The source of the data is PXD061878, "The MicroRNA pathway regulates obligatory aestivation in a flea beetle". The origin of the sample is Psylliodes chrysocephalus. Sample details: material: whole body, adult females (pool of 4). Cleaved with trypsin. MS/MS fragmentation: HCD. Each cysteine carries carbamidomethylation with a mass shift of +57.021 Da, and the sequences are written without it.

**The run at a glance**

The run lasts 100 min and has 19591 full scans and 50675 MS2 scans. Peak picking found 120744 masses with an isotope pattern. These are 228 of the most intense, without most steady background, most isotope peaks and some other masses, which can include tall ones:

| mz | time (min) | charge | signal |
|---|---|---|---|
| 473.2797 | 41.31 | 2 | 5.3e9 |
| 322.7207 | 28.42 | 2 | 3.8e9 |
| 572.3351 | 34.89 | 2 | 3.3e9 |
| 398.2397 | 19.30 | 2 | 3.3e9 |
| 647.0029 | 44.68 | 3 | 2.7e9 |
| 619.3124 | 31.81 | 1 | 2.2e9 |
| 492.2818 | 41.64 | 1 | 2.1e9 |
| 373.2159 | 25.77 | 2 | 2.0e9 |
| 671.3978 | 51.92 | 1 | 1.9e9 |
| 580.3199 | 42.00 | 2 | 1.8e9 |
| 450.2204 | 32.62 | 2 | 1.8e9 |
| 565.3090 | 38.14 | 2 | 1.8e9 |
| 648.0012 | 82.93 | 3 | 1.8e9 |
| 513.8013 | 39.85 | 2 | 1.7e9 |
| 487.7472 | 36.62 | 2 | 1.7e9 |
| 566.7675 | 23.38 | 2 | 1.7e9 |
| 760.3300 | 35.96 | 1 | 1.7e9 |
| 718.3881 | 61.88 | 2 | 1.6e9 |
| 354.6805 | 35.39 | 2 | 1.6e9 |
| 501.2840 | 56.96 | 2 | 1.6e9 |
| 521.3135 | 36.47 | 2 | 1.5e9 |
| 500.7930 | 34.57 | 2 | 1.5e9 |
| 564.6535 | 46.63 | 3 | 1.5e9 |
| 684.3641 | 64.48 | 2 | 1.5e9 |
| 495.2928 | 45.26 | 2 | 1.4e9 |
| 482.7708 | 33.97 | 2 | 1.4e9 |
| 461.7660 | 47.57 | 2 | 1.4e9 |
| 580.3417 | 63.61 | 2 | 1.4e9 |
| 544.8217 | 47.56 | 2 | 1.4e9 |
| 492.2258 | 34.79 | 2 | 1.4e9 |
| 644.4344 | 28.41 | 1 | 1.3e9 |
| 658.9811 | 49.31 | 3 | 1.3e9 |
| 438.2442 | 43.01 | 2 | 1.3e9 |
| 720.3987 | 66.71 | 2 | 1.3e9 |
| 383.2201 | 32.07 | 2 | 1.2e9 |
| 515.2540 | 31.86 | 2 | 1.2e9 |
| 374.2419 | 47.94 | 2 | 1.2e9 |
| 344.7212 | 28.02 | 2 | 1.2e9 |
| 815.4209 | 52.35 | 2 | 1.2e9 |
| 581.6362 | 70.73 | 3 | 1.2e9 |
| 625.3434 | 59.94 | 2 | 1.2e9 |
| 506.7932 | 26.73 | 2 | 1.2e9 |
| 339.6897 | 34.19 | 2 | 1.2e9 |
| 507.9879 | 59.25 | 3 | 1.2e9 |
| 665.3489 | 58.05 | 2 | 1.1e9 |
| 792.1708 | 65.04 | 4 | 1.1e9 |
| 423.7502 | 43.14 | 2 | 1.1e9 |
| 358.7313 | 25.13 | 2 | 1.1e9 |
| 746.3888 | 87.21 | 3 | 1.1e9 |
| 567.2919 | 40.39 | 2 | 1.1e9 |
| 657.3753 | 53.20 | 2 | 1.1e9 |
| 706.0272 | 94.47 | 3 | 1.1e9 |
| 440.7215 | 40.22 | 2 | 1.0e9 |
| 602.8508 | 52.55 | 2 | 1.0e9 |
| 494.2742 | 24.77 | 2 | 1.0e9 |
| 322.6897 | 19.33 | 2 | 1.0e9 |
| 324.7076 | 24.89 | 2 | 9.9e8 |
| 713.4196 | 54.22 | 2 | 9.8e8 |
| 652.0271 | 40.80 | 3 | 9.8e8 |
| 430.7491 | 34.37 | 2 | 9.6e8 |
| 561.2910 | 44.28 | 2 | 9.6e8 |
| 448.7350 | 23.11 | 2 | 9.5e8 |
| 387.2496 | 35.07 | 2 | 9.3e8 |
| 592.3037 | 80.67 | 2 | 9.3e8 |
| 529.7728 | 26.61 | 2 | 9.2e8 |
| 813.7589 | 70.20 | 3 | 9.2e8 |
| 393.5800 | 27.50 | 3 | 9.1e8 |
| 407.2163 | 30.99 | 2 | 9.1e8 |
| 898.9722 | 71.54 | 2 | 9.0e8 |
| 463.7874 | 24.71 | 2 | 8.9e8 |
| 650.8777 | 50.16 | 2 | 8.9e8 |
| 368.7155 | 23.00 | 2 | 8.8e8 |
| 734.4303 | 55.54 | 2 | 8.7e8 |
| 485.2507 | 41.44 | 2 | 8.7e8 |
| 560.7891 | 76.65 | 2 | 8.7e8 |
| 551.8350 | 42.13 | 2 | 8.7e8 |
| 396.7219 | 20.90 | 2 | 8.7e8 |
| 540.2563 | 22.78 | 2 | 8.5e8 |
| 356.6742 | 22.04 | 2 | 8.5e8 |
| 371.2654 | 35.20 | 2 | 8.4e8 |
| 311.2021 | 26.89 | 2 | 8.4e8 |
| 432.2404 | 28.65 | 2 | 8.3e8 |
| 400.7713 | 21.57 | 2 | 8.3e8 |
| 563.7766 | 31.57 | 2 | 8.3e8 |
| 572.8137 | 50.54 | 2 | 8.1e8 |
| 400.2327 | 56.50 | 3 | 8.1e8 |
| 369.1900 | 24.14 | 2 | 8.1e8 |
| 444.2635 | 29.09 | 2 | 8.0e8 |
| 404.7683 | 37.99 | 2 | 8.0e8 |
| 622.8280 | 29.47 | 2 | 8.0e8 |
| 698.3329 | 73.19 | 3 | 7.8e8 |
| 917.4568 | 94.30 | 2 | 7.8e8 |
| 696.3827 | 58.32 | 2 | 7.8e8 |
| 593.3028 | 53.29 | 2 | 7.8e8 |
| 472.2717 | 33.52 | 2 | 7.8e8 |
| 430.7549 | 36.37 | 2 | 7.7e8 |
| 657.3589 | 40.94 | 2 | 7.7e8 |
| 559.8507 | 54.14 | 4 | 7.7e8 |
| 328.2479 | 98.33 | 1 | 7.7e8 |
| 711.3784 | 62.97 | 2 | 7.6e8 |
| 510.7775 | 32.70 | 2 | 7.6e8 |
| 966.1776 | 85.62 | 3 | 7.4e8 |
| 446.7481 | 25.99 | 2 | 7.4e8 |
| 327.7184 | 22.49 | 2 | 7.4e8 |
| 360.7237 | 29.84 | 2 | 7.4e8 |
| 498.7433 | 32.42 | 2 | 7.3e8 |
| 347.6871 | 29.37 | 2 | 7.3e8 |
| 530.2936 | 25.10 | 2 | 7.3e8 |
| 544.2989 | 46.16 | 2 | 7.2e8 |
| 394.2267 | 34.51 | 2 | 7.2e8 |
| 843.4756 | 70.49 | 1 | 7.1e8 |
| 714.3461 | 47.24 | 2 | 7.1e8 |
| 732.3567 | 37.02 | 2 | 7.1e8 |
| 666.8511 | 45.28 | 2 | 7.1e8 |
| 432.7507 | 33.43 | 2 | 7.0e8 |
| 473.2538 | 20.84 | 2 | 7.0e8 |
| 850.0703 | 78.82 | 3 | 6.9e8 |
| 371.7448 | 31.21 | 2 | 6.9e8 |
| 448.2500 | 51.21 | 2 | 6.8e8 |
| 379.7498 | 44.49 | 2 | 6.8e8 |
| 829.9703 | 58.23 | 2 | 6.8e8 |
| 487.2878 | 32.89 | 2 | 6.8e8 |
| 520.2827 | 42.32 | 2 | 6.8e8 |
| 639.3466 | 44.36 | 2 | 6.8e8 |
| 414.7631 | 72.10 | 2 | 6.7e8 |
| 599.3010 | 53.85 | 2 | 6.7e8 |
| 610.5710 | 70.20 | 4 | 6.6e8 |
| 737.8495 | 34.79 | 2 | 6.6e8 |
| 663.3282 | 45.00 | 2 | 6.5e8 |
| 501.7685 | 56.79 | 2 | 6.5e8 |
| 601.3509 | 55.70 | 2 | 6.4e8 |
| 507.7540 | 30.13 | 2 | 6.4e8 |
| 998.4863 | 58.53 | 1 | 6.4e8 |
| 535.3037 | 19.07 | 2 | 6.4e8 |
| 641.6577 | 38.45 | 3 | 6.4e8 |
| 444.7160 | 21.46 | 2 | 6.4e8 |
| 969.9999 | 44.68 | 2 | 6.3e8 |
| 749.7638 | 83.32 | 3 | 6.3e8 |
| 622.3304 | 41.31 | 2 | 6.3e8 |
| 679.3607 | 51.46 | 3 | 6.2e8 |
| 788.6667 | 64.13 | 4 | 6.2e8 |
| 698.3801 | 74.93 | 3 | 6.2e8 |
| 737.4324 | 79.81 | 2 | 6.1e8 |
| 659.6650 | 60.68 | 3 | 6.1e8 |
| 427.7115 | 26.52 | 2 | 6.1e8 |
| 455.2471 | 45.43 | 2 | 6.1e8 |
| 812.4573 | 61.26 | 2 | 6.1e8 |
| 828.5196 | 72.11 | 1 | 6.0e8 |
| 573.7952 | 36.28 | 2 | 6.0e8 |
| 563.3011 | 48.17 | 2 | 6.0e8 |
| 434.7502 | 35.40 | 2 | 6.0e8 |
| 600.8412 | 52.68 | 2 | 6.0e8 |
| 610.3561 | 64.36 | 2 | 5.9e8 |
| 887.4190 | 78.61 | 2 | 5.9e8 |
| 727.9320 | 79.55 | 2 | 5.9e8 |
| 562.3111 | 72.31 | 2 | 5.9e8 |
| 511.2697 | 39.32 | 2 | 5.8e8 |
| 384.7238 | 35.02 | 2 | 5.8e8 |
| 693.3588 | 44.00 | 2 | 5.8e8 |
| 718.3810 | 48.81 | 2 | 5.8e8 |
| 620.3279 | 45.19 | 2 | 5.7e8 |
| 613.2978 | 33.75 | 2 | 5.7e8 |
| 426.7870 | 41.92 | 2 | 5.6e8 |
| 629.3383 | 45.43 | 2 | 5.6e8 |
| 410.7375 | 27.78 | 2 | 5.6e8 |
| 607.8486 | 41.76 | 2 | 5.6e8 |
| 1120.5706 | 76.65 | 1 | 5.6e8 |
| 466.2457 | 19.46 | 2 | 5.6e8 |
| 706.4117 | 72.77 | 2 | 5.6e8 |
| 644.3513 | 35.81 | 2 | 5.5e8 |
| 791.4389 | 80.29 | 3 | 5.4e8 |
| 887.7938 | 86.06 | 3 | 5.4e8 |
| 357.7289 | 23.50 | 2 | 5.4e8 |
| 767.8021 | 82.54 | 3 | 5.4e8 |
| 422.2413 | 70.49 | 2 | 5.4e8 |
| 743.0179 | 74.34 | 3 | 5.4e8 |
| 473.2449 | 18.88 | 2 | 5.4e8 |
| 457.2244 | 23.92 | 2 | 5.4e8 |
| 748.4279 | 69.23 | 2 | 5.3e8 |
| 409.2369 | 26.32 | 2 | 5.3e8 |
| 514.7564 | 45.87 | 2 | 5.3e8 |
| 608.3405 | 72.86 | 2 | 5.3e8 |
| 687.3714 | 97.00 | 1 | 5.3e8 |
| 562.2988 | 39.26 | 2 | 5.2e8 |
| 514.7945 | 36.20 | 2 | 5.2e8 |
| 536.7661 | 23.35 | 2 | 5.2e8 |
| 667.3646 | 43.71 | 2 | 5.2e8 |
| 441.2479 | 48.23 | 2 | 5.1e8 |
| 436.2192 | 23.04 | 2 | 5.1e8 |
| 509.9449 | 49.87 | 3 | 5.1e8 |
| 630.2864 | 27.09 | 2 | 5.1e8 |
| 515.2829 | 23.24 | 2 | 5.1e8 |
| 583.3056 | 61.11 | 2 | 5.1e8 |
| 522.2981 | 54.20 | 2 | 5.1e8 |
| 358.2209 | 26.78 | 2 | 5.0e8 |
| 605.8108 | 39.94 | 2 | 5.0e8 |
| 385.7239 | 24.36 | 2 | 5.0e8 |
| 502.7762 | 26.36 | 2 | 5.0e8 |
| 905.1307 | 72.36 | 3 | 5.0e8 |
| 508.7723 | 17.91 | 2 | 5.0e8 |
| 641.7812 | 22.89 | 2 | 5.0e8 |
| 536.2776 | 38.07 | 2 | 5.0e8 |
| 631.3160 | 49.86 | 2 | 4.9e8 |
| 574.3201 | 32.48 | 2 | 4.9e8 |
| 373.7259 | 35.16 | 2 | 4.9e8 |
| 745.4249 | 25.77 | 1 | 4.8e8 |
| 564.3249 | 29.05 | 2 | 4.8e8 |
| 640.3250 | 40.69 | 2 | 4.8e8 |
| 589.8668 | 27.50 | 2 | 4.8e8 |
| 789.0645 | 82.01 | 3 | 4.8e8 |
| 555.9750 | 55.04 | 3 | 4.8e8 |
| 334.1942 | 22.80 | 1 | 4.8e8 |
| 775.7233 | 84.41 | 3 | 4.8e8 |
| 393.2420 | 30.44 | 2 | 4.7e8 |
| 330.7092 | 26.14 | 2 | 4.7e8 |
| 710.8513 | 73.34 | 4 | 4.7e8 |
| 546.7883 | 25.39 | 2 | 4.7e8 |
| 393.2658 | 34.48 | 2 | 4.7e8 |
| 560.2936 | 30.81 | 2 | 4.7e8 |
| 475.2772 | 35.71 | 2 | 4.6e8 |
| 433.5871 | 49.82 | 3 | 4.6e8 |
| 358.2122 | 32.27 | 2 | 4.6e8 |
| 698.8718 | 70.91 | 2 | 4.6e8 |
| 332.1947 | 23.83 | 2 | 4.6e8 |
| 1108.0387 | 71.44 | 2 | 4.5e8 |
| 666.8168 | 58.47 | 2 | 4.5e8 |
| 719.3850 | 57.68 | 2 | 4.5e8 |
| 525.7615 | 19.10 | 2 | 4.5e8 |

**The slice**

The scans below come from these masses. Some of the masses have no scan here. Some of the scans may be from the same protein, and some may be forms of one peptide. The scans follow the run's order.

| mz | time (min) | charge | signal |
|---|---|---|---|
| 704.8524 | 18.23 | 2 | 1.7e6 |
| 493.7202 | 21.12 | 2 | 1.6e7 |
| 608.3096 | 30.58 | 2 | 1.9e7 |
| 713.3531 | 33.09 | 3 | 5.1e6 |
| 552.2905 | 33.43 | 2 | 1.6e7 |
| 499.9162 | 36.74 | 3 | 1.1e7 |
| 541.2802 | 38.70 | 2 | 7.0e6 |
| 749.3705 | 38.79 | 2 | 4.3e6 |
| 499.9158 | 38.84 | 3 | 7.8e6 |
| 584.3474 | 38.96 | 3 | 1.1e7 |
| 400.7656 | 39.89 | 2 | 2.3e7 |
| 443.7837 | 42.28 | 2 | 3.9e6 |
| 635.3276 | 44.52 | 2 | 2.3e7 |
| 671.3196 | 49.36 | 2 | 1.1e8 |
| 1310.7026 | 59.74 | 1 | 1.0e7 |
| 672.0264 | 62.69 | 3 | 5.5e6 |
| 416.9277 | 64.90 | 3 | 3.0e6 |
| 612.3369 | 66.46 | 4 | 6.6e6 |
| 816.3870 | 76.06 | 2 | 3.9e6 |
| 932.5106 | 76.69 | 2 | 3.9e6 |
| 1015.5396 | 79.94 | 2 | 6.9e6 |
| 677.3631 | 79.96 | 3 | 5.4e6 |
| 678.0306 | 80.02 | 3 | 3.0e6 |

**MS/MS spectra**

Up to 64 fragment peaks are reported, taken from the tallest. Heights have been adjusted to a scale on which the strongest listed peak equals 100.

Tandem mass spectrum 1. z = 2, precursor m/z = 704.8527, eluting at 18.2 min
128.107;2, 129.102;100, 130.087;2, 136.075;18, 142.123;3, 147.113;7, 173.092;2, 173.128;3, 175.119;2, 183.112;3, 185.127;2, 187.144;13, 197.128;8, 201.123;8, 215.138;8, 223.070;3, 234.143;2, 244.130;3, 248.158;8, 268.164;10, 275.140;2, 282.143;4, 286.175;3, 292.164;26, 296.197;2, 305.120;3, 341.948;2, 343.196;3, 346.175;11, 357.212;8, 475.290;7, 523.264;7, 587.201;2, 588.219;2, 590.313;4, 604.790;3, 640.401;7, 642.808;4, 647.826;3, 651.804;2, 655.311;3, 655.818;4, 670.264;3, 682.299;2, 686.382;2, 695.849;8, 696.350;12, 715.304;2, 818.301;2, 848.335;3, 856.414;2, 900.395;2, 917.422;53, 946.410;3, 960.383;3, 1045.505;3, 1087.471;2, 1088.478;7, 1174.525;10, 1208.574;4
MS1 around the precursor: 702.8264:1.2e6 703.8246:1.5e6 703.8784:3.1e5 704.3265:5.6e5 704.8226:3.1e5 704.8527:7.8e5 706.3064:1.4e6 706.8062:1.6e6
Best candidate: VTYKPDDDNLTK
Match confidence: almost certain
Interpreted peaks:
* 147.113 = y1
* 248.158 = y2
* 475.290 = y4
* 590.313 = y5
* 917.422 = y8
* 1045.505 = y9
* 523.264 = y9²⁺
* 1208.574 = y10
* 604.790 = y10²⁺
* 655.311 = y11²⁺
* 201.123 = b2
* 129.102 = y1-H2O
* 130.087 = y1-NH3
* 900.395 = y8-NH3
* 183.112 = b2-H2O
* 346.175 = b3-H2O
* 173.128 = a2
* 695.849 = prec-H2O²⁺
* 696.350 = prec-NH3²⁺
* 670.264 = internal PDDDNL
* 136.075 = imm Y
* 655.818 = y11²⁺ M+1

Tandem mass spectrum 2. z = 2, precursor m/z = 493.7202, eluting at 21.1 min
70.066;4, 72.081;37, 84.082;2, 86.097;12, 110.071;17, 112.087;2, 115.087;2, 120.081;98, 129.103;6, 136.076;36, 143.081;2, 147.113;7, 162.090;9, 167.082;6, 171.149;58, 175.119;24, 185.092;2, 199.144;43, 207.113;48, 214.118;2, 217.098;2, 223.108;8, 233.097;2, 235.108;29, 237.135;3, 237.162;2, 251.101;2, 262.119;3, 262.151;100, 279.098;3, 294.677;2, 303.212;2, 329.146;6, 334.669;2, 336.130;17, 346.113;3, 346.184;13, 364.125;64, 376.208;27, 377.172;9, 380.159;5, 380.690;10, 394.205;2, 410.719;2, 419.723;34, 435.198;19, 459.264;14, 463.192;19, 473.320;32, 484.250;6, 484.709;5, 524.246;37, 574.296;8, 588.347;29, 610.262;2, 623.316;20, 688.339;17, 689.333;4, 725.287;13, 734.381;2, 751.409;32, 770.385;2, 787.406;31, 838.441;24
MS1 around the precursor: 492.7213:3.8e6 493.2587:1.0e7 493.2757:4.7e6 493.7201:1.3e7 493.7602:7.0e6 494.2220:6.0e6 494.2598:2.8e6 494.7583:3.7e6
Best candidate: (pyro)-QDHVFDSR
Match confidence: almost certain
Interpreted peaks:
* 175.119 = y1
* 262.151 = y2
* 524.246 = y4
* 623.316 = y5
* 380.690 = y6²⁺
* 364.125 = b3
* 463.192 = b4
* 610.262 = b5
* 725.287 = b6
* 346.113 = b3-H2O
* 336.130 = a3
* 435.198 = a4
* 484.709 = prec-H2O²⁺
* 237.135 = internal HV
* 72.081 = imm V
* 110.071 = imm H
* 112.087 = imm R-NH3
* 120.081 = imm F
Apparently also in the isolation window: VVVNDLGGGR/2 at m/z 493.28, with b2 199.144, y4 346.184, y5 459.264, y6 574.296, y7 688.339, y8 787.406

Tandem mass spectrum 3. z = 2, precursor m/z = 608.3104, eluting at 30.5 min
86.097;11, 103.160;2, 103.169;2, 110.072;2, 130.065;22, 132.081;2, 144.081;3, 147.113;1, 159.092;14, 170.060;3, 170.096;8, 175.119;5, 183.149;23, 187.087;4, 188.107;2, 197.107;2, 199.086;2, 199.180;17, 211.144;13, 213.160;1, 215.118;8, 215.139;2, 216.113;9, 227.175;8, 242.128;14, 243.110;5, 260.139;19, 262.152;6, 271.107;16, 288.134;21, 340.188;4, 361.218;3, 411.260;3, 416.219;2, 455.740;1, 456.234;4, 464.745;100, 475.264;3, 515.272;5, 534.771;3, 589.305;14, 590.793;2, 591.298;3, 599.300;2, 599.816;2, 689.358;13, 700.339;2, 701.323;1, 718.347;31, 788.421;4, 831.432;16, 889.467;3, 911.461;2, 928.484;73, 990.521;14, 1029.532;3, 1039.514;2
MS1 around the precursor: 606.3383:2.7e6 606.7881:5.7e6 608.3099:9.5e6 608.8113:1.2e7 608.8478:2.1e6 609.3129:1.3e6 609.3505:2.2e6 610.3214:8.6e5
Best candidate: WTPLENNVSR
Match confidence: almost certain
Interpreted peaks:
* 175.119 = y1
* 262.152 = y2
* 361.218 = y3
* 475.264 = y4
* 589.305 = y5
* 718.347 = y6
* 831.432 = y7
* 416.219 = y7²⁺
* 928.484 = y8
* 464.745 = y8²⁺
* 1029.532 = y9
* 515.272 = y9²⁺
* 288.134 = b2
* 700.339 = y6-H2O
* 701.323 = y6-NH3
* 911.461 = y8-NH3
* 455.740 = y8-H2O²⁺
* 456.234 = y8-NH3²⁺
* 260.139 = a2
* 599.300 = prec-H2O²⁺
* 183.149 = internal PL-CO
* 211.144 = internal PL
* 340.188 = internal PLE
* 86.097 = imm L/I
* 159.092 = imm W

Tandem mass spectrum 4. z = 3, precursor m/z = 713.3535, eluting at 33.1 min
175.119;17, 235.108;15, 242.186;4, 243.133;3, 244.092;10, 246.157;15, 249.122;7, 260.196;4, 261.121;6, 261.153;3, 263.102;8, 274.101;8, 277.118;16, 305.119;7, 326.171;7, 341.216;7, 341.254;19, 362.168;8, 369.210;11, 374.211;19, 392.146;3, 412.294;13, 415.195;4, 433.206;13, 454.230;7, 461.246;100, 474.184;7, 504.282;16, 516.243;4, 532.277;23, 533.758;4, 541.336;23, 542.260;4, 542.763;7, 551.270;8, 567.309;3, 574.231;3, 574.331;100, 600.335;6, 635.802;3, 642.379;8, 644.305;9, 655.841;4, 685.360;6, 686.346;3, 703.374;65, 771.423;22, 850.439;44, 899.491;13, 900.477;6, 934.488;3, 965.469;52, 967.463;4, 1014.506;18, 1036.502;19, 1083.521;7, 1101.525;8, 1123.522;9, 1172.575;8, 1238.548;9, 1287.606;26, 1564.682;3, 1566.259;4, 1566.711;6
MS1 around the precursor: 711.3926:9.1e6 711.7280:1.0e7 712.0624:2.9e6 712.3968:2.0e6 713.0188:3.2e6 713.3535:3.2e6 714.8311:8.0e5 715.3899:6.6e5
Best candidate: KLVAETEQDSADFEISQAR as its M+1 isotope
Match confidence: almost certain
Interpreted peaks:
* 175.119 = y1
* 246.157 = y2
* 374.211 = y3
* 461.246 = y4
* 574.331 = y5
* 703.374 = y6
* 850.439 = y7
* 965.469 = y8
* 1036.502 = y9
* 1123.522 = y10
* 1238.548 = y11
* 242.186 = b2
* 341.254 = b3
* 412.294 = b4
* 541.336 = b5
* 642.379 = b6
* 771.423 = b7
* 899.491 = b8
* 1014.506 = b9
* 1101.525 = b10
* 551.270 = b10²⁺
* 1172.575 = b11
* 1287.606 = b12
* 644.305 = b12²⁺
* 685.360 = y6-H2O
* 686.346 = y6-NH3
* 1083.521 = b10-H2O
* 542.260 = b10-H2O²⁺
* 542.763 = b10-NH3²⁺
* 635.802 = b12-NH3²⁺
* 235.108 = internal DF-CO
* 243.133 = internal EI
* 244.092 = internal QD
* 249.122 = internal FE-CO
* 263.102 = internal DF
* 274.101 = internal DSA
* 277.118 = internal FE
* 392.146 = internal DFE
* 474.184 = internal TEQD

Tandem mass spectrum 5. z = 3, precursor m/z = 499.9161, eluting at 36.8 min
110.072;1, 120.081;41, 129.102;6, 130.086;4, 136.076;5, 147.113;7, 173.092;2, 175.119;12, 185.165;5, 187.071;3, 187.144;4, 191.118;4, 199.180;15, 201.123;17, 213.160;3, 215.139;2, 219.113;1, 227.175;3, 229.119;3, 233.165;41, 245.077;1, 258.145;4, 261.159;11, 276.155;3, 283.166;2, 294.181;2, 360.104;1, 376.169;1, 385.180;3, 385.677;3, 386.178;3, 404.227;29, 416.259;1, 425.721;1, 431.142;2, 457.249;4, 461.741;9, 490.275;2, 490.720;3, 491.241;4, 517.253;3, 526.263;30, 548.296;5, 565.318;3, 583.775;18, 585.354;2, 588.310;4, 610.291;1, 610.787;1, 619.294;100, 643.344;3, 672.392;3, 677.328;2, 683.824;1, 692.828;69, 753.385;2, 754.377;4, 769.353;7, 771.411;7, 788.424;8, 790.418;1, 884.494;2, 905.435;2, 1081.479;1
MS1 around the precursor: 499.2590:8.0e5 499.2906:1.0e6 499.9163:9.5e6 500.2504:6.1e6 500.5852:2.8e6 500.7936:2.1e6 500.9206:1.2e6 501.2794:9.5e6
Best candidate: IFADEDLEFSRR
Match confidence: almost certain
Interpreted peaks:
* 175.119 = y1
* 565.318 = y4
* 283.166 = y4²⁺
* 404.227 = y6²⁺
* 461.741 = y7²⁺
* 526.263 = y8²⁺
* 583.775 = y9²⁺
* 619.294 = y10²⁺
* 692.828 = y11²⁺
* 261.159 = b2
* 548.296 = y4-NH3
* 790.418 = y6-NH3
* 517.253 = y8-H2O²⁺
* 610.291 = y10-H2O²⁺
* 610.787 = y10-NH3²⁺
* 683.824 = y11-H2O²⁺
* 233.165 = a2
* 187.071 = internal AD
* 191.118 = internal FA-CO
* 201.123 = internal DL-CO
* 219.113 = internal FA
* 229.119 = internal DL
* 245.077 = internal DE
* 360.104 = internal DED
* 431.142 = internal ADED
* 120.081 = imm F

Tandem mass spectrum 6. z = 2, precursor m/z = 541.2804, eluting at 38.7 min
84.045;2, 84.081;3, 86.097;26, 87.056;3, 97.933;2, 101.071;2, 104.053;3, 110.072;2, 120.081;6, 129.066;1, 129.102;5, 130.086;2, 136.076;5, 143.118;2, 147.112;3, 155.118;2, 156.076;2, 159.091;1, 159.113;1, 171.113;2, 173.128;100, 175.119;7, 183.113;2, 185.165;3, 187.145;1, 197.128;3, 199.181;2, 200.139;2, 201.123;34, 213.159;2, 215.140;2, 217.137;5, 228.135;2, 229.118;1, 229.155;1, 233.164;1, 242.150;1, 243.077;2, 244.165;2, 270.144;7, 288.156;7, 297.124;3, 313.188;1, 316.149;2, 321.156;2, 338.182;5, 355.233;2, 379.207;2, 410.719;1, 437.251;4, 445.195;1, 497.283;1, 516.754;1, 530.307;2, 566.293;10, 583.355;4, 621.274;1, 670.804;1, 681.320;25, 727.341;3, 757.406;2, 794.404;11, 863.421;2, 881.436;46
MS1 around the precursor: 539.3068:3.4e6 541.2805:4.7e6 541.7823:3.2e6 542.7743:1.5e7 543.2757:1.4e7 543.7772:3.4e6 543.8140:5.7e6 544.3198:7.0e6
Best candidate: SLSLDEVYR
Match confidence: almost certain
Interpreted peaks:
* 175.119 = y1
* 338.182 = y2
* 437.251 = y3
* 566.293 = y4
* 681.320 = y5
* 794.404 = y6
* 881.436 = y7
* 201.123 = b2
* 288.156 = b3
* 321.156 = y2-NH3
* 863.421 = y7-H2O
* 183.113 = b2-H2O
* 270.144 = b3-H2O
* 173.128 = a2
* 229.118 = internal LD
* 316.149 = internal SLD
* 445.195 = internal SLDE
* 84.045 = imm E-H2O
* 86.097 = imm L/I
* 136.076 = imm Y

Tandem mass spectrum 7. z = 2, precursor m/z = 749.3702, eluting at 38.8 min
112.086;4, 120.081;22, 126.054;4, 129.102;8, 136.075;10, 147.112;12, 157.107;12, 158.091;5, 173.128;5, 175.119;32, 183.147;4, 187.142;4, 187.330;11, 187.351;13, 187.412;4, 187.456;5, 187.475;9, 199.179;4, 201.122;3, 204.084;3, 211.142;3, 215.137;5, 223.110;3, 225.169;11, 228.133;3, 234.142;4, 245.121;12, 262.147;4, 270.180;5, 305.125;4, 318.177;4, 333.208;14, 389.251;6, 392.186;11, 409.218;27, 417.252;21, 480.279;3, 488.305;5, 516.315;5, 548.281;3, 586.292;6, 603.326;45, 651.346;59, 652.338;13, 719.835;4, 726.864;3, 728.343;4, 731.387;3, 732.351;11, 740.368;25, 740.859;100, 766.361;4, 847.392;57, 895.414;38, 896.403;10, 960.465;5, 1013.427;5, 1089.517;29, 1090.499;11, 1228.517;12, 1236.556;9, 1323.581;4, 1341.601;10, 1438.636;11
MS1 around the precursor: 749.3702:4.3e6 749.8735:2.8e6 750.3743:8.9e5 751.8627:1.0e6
Best candidate: RIFADEDLEFSR
Match confidence: almost certain
Interpreted peaks:
* 175.119 = y1
* 262.147 = y2
* 409.218 = y3
* 651.346 = y5
* 766.361 = y6
* 895.414 = y7
* 488.305 = b4
* 603.326 = b5
* 847.392 = b7
* 960.465 = b8
* 1089.517 = b9
* 157.107 = y1-H2O
* 158.091 = y1-NH3
* 245.121 = y2-NH3
* 392.186 = y3-NH3
* 586.292 = b5-NH3
* 740.368 = prec-H2O²⁺
* 740.859 = prec-NH3²⁺
* 112.086 = imm R-NH3
* 120.081 = imm F

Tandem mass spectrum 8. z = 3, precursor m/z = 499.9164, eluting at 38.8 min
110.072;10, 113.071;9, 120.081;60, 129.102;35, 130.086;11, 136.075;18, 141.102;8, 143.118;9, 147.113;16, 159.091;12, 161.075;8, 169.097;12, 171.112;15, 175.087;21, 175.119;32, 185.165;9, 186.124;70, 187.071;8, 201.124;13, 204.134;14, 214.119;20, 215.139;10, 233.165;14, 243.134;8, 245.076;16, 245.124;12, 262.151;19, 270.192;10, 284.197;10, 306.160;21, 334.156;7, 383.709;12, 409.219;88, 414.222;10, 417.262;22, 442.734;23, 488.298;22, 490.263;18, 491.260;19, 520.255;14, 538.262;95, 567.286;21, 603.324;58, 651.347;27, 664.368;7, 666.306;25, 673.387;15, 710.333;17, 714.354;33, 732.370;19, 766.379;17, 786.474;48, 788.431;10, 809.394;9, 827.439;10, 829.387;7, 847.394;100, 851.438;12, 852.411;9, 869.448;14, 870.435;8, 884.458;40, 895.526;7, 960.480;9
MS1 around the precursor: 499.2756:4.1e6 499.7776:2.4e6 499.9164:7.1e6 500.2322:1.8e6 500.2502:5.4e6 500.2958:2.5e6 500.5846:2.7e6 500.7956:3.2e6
The same neutral mass as scan 7, at another charge and at about the same time. Shared peaks include that scan's b4, b5, b7, b8, y1, y2, y3 and y5.
Best candidate: RIFADEDLEFSR
Match confidence: almost certain
Interpreted peaks:
* 175.119 = y1
* 262.151 = y2
* 409.219 = y3
* 538.262 = y4
* 651.347 = y5
* 766.379 = y6
* 270.192 = b2
* 417.262 = b3
* 488.298 = b4
* 603.324 = b5
* 732.370 = b6
* 847.394 = b7
* 960.480 = b8
* 245.124 = y2-NH3
* 520.255 = y4-H2O
* 714.354 = b6-H2O
* 829.387 = b7-H2O
* 187.071 = internal AD
* 215.139 = internal LE-CO
* 243.134 = internal LE
* 245.076 = internal DE
* 120.081 = imm F

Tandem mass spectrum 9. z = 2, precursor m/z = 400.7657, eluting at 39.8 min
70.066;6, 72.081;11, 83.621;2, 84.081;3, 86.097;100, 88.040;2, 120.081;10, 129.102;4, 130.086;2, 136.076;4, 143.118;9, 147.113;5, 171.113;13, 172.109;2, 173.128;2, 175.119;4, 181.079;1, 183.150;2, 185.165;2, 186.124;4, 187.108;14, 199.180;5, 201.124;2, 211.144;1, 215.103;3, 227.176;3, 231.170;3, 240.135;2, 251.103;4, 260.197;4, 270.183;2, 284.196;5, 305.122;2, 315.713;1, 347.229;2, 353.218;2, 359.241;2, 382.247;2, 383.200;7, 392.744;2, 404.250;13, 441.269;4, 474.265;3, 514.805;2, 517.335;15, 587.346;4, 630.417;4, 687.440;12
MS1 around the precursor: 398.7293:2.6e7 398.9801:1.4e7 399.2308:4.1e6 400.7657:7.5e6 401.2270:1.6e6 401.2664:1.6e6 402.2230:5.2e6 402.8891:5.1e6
Best candidate: LGILGSLK
Match confidence: almost certain
Interpreted peaks:
* 147.113 = y1
* 260.197 = y2
* 347.229 = y3
* 404.250 = y4
* 517.335 = y5
* 630.417 = y6
* 315.713 = y6²⁺
* 687.440 = y7
* 171.113 = b2
* 284.196 = b3
* 129.102 = y1-H2O
* 130.086 = y1-NH3
* 143.118 = a2
* 173.128 = internal SL-CO
* 199.180 = internal IL-CO
* 201.124 = internal SL
* 227.176 = internal IL
* 84.081 = imm K-NH3
* 86.097 = imm L/I

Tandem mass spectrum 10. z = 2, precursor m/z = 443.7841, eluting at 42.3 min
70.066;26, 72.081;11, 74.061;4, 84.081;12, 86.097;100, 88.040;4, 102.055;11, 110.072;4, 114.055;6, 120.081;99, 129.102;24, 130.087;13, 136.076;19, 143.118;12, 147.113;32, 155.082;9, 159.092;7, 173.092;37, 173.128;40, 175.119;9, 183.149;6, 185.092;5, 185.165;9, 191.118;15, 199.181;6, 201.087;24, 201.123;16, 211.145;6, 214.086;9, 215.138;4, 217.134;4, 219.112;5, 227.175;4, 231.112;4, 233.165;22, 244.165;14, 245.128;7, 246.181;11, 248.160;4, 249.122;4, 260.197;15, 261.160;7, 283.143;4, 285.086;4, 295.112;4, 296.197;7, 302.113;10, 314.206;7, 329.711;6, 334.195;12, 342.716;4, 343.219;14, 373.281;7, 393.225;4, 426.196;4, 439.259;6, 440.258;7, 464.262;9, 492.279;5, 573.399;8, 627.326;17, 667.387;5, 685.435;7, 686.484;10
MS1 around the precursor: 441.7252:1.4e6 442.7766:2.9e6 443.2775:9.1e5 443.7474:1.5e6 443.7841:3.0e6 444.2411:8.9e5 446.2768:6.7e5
Best candidate: AELSIILK
Match confidence: highly likely
Interpreted peaks:
* 147.113 = y1
* 260.197 = y2
* 373.281 = y3
* 573.399 = y5
* 686.484 = y6
* 201.087 = b2
* 129.102 = y1-H2O
* 130.087 = y1-NH3
* 173.092 = a2
* 296.197 = internal LSI-H2O
* 314.206 = internal LSI
* 84.081 = imm K-NH3
* 86.097 = imm L/I
* 102.055 = imm E

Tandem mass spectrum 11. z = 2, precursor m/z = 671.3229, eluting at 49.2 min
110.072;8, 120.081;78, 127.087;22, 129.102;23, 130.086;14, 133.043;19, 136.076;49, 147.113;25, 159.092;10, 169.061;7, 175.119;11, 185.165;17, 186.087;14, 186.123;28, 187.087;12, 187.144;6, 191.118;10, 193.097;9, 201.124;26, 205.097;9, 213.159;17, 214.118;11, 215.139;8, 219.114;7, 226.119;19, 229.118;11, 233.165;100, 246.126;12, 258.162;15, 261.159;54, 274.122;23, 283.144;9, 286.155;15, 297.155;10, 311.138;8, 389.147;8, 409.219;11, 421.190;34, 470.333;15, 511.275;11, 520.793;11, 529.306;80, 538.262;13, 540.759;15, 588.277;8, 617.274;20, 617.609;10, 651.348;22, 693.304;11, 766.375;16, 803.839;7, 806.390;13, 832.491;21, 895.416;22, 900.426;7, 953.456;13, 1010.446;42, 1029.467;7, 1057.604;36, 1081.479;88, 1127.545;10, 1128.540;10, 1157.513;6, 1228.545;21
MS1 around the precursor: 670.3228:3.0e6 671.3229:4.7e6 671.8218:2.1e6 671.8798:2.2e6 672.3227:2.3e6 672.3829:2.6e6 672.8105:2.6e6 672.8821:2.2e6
Relative to scan 7, the neutral mass is about 156.09 Da lighter. The peaks in common include that scan's y1, y3, y5, y6 and y7.
Best candidate: IFADEDLEFSR
Match confidence: almost certain
Interpreted peaks:
* 175.119 = y1
* 409.219 = y3
* 538.262 = y4
* 651.348 = y5
* 766.375 = y6
* 895.416 = y7
* 1010.446 = y8
* 1081.479 = y9
* 1228.545 = y10
* 261.159 = b2
* 233.165 = a2
* 120.081 = imm F

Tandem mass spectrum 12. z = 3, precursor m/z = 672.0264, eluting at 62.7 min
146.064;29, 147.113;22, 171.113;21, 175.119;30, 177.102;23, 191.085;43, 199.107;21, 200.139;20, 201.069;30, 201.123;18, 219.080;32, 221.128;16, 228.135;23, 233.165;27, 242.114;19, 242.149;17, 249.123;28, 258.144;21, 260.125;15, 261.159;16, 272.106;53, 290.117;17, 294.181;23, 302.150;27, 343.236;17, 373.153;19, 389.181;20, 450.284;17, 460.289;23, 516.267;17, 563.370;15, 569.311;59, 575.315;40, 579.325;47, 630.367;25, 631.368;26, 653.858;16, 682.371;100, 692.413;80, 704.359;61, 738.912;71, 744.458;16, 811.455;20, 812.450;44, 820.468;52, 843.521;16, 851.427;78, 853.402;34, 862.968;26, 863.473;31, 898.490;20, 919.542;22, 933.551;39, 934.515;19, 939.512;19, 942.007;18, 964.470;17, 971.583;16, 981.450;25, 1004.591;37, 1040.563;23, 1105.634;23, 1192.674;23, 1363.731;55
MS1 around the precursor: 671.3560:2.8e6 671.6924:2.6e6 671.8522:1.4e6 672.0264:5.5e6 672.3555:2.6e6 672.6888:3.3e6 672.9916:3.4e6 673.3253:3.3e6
Best candidate: HVLTQILNIQEDSEVFK as its M+1 isotope
Match confidence: more likely than not
Interpreted peaks:
* 147.113 = y1
* 294.181 = y2
* 853.402 = y7
* 981.450 = y8
* 579.325 = b5
* 692.413 = b6
* 919.542 = b8

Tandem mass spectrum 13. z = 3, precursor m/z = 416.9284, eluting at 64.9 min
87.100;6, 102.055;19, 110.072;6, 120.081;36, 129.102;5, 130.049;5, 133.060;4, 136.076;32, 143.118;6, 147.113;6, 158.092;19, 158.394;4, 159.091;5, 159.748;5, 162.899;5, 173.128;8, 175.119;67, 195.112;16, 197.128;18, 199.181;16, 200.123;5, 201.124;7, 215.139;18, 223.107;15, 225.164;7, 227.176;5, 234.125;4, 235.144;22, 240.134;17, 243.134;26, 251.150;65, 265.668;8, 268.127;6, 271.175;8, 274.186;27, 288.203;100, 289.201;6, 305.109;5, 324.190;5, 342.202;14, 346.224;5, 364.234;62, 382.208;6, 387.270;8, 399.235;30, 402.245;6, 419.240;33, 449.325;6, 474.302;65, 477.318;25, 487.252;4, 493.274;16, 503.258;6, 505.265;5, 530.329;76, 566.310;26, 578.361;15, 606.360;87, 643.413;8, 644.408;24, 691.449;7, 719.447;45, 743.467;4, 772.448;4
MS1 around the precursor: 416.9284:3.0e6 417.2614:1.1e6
Best candidate: LHLLELIELR
Match confidence: almost certain
Interpreted peaks:
* 175.119 = y1
* 288.203 = y2
* 530.329 = y4
* 265.668 = y4²⁺
* 643.413 = y5
* 772.448 = y6
* 251.150 = b2
* 364.234 = b3
* 477.318 = b4
* 606.360 = b5
* 719.447 = b6
* 158.092 = y1-NH3
* 271.175 = y2-NH3
* 399.235 = y3-H2O
* 200.123 = y3-H2O²⁺
* 346.224 = b3-H2O
* 449.325 = a4
* 578.361 = a5
* 691.449 = a6
* 199.181 = internal LL-CO
* 215.139 = internal LE-CO
* 227.176 = internal LL
* 243.134 = internal LE
* 493.274 = internal HLLE
* 102.055 = imm E
* 110.072 = imm H

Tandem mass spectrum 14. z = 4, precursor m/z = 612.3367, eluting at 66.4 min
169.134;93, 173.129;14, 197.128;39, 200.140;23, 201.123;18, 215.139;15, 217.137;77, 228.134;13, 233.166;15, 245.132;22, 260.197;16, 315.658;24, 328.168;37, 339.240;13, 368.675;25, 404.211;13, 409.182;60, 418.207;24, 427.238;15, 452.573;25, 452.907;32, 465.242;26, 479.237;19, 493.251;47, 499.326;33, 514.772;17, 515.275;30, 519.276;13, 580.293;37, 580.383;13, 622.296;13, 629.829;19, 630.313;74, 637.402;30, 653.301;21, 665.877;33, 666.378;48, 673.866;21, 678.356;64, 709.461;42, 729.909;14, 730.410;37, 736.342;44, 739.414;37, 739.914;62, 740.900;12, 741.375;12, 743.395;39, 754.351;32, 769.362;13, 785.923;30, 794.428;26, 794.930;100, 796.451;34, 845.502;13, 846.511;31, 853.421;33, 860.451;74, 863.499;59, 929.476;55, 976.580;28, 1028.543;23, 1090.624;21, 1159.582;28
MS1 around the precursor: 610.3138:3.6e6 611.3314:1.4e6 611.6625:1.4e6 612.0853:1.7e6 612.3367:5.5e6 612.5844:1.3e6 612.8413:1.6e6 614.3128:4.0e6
Best candidate: KPILQGPELNPVMVWIHGGGFR as its M+1 isotope
Match confidence: almost certain
Interpreted peaks:
* 493.251 = y5
* 630.313 = y6
* 315.658 = y6²⁺
* 743.395 = y7
* 929.476 = y8
* 465.242 = y8²⁺
* 1028.543 = y9
* 514.772 = y9²⁺
* 1159.582 = y10
* 580.293 = y10²⁺
* 629.829 = y11²⁺
* 678.356 = y12²⁺
* 452.573 = y12³⁺
* 339.240 = b3
* 580.383 = b5
* 637.402 = b6
* 863.499 = b8
* 976.580 = b9
* 1090.624 = b10
* 328.168 = internal PVM
* 427.238 = internal PVMV
* 452.907 = y12³⁺ M+1
* 515.275 = y9²⁺ M+1

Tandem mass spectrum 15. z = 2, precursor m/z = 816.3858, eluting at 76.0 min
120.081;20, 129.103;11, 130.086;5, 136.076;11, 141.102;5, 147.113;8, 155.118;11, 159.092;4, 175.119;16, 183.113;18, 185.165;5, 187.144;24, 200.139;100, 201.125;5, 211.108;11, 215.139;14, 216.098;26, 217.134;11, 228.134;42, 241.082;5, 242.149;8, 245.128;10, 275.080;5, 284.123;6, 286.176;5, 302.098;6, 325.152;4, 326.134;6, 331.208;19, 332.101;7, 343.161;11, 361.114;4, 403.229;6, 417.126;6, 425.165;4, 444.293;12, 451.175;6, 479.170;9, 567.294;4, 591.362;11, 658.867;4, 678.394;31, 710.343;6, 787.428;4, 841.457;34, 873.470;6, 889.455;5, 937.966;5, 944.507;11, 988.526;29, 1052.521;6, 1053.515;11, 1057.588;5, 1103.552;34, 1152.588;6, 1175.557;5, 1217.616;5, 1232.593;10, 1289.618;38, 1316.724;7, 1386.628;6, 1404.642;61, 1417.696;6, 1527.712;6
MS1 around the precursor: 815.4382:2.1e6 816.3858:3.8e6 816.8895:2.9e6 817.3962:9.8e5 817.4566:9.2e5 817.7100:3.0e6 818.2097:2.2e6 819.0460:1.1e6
Best candidate: NLDGEDFYSFLGVR
Match confidence: almost certain
Interpreted peaks:
* 175.119 = y1
* 331.208 = y3
* 444.293 = y4
* 591.362 = y5
* 678.394 = y6
* 841.457 = y7
* 988.526 = y8
* 1103.552 = y9
* 1232.593 = y10
* 1289.618 = y11
* 1404.642 = y12
* 228.134 = b2
* 343.161 = b3
* 1386.628 = y12-H2O
* 211.108 = b2-NH3
* 325.152 = b3-H2O
* 326.134 = b3-NH3
* 200.139 = a2
* 302.098 = internal DGE
* 417.126 = internal DGED
* 120.081 = imm F
* 136.076 = imm Y

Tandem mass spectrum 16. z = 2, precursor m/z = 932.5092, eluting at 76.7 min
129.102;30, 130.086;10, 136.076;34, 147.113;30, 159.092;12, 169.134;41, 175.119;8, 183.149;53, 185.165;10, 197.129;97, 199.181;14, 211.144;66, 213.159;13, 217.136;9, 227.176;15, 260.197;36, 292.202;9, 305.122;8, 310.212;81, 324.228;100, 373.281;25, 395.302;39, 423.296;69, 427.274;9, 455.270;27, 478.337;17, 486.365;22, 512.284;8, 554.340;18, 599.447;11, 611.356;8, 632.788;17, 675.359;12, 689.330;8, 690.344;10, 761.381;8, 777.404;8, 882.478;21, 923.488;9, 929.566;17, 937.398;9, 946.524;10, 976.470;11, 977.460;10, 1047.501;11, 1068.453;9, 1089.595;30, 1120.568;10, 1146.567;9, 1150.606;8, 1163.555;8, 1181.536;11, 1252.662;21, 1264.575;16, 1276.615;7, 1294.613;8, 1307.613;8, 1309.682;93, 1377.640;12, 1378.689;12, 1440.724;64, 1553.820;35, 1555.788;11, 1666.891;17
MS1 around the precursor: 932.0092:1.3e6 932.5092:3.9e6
Best candidate: VPILMGYCSNELLLLK as its M+1 isotope
Match confidence: almost certain
Interpreted peaks:
* 147.113 = y1
* 260.197 = y2
* 373.281 = y3
* 486.365 = y4
* 599.447 = y5
* 929.566 = y8
* 1089.595 = y9
* 1252.662 = y10
* 1309.682 = y11
* 1440.724 = y12
* 1553.820 = y13
* 777.404 = y13²⁺
* 1666.891 = y14
* 882.478 = y15²⁺
* 197.129 = b2
* 310.212 = b3
* 423.296 = b4
* 554.340 = b5
* 611.356 = b6
* 1264.575 = b11
* 129.102 = y1-H2O
* 130.086 = y1-NH3
* 292.202 = b3-H2O
* 169.134 = a2
* 395.302 = a4
* 923.488 = prec-NH3²⁺
* 183.149 = internal PI-CO
* 199.181 = internal IL-CO
* 211.144 = internal PI
* 227.176 = internal IL
* 324.228 = internal PIL
* 455.270 = internal PILM
* 675.359 = internal PILMGY
* 136.076 = imm Y

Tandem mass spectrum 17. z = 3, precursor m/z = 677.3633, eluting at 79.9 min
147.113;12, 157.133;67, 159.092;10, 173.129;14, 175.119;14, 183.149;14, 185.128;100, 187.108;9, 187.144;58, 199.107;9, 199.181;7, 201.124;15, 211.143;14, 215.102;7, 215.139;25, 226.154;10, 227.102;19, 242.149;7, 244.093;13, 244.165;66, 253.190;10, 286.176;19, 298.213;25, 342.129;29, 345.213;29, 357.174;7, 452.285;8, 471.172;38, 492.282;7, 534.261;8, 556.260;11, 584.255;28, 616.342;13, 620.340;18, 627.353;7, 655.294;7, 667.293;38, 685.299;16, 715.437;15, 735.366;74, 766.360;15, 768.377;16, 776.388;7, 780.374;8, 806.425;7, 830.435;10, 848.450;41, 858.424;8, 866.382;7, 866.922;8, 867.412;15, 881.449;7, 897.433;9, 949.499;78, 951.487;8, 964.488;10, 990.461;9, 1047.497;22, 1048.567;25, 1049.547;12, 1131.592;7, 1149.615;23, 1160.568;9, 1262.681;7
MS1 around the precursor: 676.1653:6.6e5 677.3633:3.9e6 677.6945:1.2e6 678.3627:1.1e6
Best candidate: ALLPEDELTVTIDQFTPK
Match confidence: almost certain
Interpreted peaks:
* 147.113 = y1
* 244.165 = y2
* 345.213 = y3
* 492.282 = y4
* 620.340 = y5
* 735.366 = y6
* 848.450 = y7
* 949.499 = y8
* 1048.567 = y9
* 1149.615 = y10
* 185.128 = b2
* 298.213 = b3
* 768.377 = b7
* 226.154 = y2-H2O
* 830.435 = y7-H2O
* 858.424 = y15-NH3²⁺
* 157.133 = a2
* 173.129 = internal TV-CO
* 183.149 = internal LP-CO
* 187.144 = internal LT-CO
* 199.107 = internal TP
* 201.124 = internal TV
* 211.143 = internal LP
* 215.139 = internal LT
* 227.102 = internal PE
* 244.093 = internal DQ
* 342.129 = internal PED
* 357.174 = internal IDQ
* 471.172 = internal PEDE
* 584.255 = internal PEDEL
* 685.299 = internal PEDELT

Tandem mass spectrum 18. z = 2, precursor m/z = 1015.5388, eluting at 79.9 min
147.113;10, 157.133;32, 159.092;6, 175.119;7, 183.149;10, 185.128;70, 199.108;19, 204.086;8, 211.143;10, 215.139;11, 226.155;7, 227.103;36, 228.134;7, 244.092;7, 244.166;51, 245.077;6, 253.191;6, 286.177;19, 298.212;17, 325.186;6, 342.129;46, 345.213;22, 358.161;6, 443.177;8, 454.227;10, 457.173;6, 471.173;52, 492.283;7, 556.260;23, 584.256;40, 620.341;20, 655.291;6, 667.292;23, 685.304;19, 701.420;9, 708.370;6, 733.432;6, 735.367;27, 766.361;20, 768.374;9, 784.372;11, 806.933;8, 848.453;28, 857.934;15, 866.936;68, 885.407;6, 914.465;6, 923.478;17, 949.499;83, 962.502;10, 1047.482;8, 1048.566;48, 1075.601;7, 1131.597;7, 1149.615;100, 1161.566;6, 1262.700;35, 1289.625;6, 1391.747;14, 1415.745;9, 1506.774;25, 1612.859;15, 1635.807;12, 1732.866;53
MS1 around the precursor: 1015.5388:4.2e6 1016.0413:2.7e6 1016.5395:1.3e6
The same neutral mass as scan 17, at another charge and at about the same time. The peaks in common include that scan's y3, y4, y5, y6, y7, y8, y9 and y10.
Best candidate: ALLPEDELTVTIDQFTPK
Match confidence: almost certain
Interpreted peaks:
* 147.113 = y1
* 244.166 = y2
* 345.213 = y3
* 492.283 = y4
* 620.341 = y5
* 735.367 = y6
* 848.453 = y7
* 949.499 = y8
* 1048.566 = y9
* 1149.615 = y10
* 1262.700 = y11
* 1391.747 = y12
* 1506.774 = y13
* 1635.807 = y14
* 1732.866 = y15
* 866.936 = y15²⁺
* 923.478 = y16²⁺
* 185.128 = b2
* 298.212 = b3
* 768.374 = b7
* 226.155 = y2-H2O
* 1131.597 = y10-H2O
* 857.934 = y15-H2O²⁺
* 914.465 = y16-H2O²⁺
* 157.133 = a2
* 183.149 = internal LP-CO
* 199.108 = internal TP
* 211.143 = internal LP
* 215.139 = internal LT
* 227.103 = internal PE
* 244.092 = internal DQ
* 245.077 = internal ED
* 342.129 = internal PED
* 358.161 = internal DEL
* 471.173 = internal PEDE
* 584.256 = internal PEDEL
* 685.304 = internal PEDELT

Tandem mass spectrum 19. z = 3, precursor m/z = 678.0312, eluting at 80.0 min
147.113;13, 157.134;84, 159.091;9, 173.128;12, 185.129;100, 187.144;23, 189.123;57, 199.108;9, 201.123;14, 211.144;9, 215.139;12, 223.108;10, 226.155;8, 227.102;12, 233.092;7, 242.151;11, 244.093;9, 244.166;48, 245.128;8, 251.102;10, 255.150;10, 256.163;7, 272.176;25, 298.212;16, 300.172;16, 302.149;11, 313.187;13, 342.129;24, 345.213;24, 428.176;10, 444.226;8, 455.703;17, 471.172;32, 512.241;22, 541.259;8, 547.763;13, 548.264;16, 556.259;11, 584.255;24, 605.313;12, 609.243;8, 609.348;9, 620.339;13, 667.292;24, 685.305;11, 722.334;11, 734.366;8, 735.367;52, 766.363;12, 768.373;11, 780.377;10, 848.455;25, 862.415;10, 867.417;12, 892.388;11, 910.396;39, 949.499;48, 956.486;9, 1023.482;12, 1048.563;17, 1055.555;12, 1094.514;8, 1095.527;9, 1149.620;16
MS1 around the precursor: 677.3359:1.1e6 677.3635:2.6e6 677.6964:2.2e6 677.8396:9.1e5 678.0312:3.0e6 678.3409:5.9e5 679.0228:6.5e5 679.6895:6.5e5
Best candidate: ALLPEDELTVTIDQFTPK as its M+2 isotope
Match confidence: almost certain
Interpreted peaks:
* 147.113 = y1
* 244.166 = y2
* 345.213 = y3
* 620.339 = y5
* 735.367 = y6
* 848.455 = y7
* 949.499 = y8
* 1048.563 = y9
* 1149.620 = y10
* 185.129 = b2
* 298.212 = b3
* 768.373 = b7
* 226.155 = y2-H2O
* 157.134 = a2
* 342.129 = internal PED
* 471.172 = internal PEDE
* 584.255 = internal PEDEL
* 685.305 = internal PEDELT

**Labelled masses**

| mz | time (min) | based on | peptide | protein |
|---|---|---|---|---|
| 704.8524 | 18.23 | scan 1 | VTYKPDDDNLTK | Uncharacterized protein (A0A9P0GKL5) |
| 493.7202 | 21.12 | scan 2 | (pyro)-QDHVFDSR | Uncharacterized protein (A0A9P0GKL5) |
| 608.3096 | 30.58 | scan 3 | WTPLENNVSR | Uncharacterized protein (A0A9P0GKL5) |
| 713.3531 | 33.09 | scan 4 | KLVAETEQDSADFEISQAR as its M+1 isotope | Uncharacterized protein (A0A9P0GKL5) |
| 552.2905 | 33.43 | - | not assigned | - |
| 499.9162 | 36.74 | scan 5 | IFADEDLEFSRR | Uncharacterized protein (A0A9P0GKL5) |
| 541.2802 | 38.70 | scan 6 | SLSLDEVYR | Carboxylic ester hydrolase (A0A9P0CVE0) |
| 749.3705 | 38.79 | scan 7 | RIFADEDLEFSR | Uncharacterized protein (A0A9P0GKL5) |
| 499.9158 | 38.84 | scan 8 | RIFADEDLEFSR | Uncharacterized protein (A0A9P0GKL5) |
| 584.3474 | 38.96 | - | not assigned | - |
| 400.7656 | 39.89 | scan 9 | LGILGSLK | Carboxylic ester hydrolase (A0A9P0CVE0) |
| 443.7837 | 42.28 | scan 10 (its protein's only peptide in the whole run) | AELSIILK | Uncharacterized protein (A0A9P0DB07) (rests on one peptide) |
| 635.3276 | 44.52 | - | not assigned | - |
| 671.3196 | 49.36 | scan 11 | IFADEDLEFSR | Uncharacterized protein (A0A9P0GKL5) |
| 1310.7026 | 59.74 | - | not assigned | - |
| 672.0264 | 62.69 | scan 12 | HVLTQILNIQEDSEVFK as its M+1 isotope (uncertain) | Carboxylic ester hydrolase (A0A9P0CVE0), if the peptide is right |
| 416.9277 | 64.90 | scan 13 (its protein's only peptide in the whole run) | LHLLELIELR | K Homology domain-containing protein (A0A9P0CTP5) (rests on one peptide) |
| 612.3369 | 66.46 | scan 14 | KPILQGPELNPVMVWIHGGGFR as its M+1 isotope | Carboxylic ester hydrolase (A0A9P0CVE0) |
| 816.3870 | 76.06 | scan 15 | NLDGEDFYSFLGVR | Carboxylic ester hydrolase (A0A9P0CVE0) |
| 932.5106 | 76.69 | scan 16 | VPILMGYCSNELLLLK as its M+1 isotope | Carboxylic ester hydrolase (A0A9P0CVE0) |
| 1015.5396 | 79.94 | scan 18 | ALLPEDELTVTIDQFTPK | Carboxylic ester hydrolase (A0A9P0CVE0) |
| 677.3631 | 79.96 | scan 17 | ALLPEDELTVTIDQFTPK | Carboxylic ester hydrolase (A0A9P0CVE0) |
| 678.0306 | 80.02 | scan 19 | ALLPEDELTVTIDQFTPK as its M+2 isotope | Carboxylic ester hydrolase (A0A9P0CVE0) |

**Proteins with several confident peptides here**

- Scans 1, 2, 3, 4, 5, 7, 8 and 11: 7 peptides of Uncharacterized protein (PSYICH_LOCUS12260, A0A9P0GKL5). These scans cover residues 80-92, 100-107, 197-218 and 275-293 of its 312 residues.
- Scans 6, 9, 14, 15, 16, 17, 18 and 19: 6 peptides of Carboxylic ester hydrolase (PSYICH_LOCUS9903, A0A9P0CVE0). These scans cover residues 20-33, 94-115, 143-150, 257-265 and 307-340 of its 524 residues. Scan 12 may belong here too.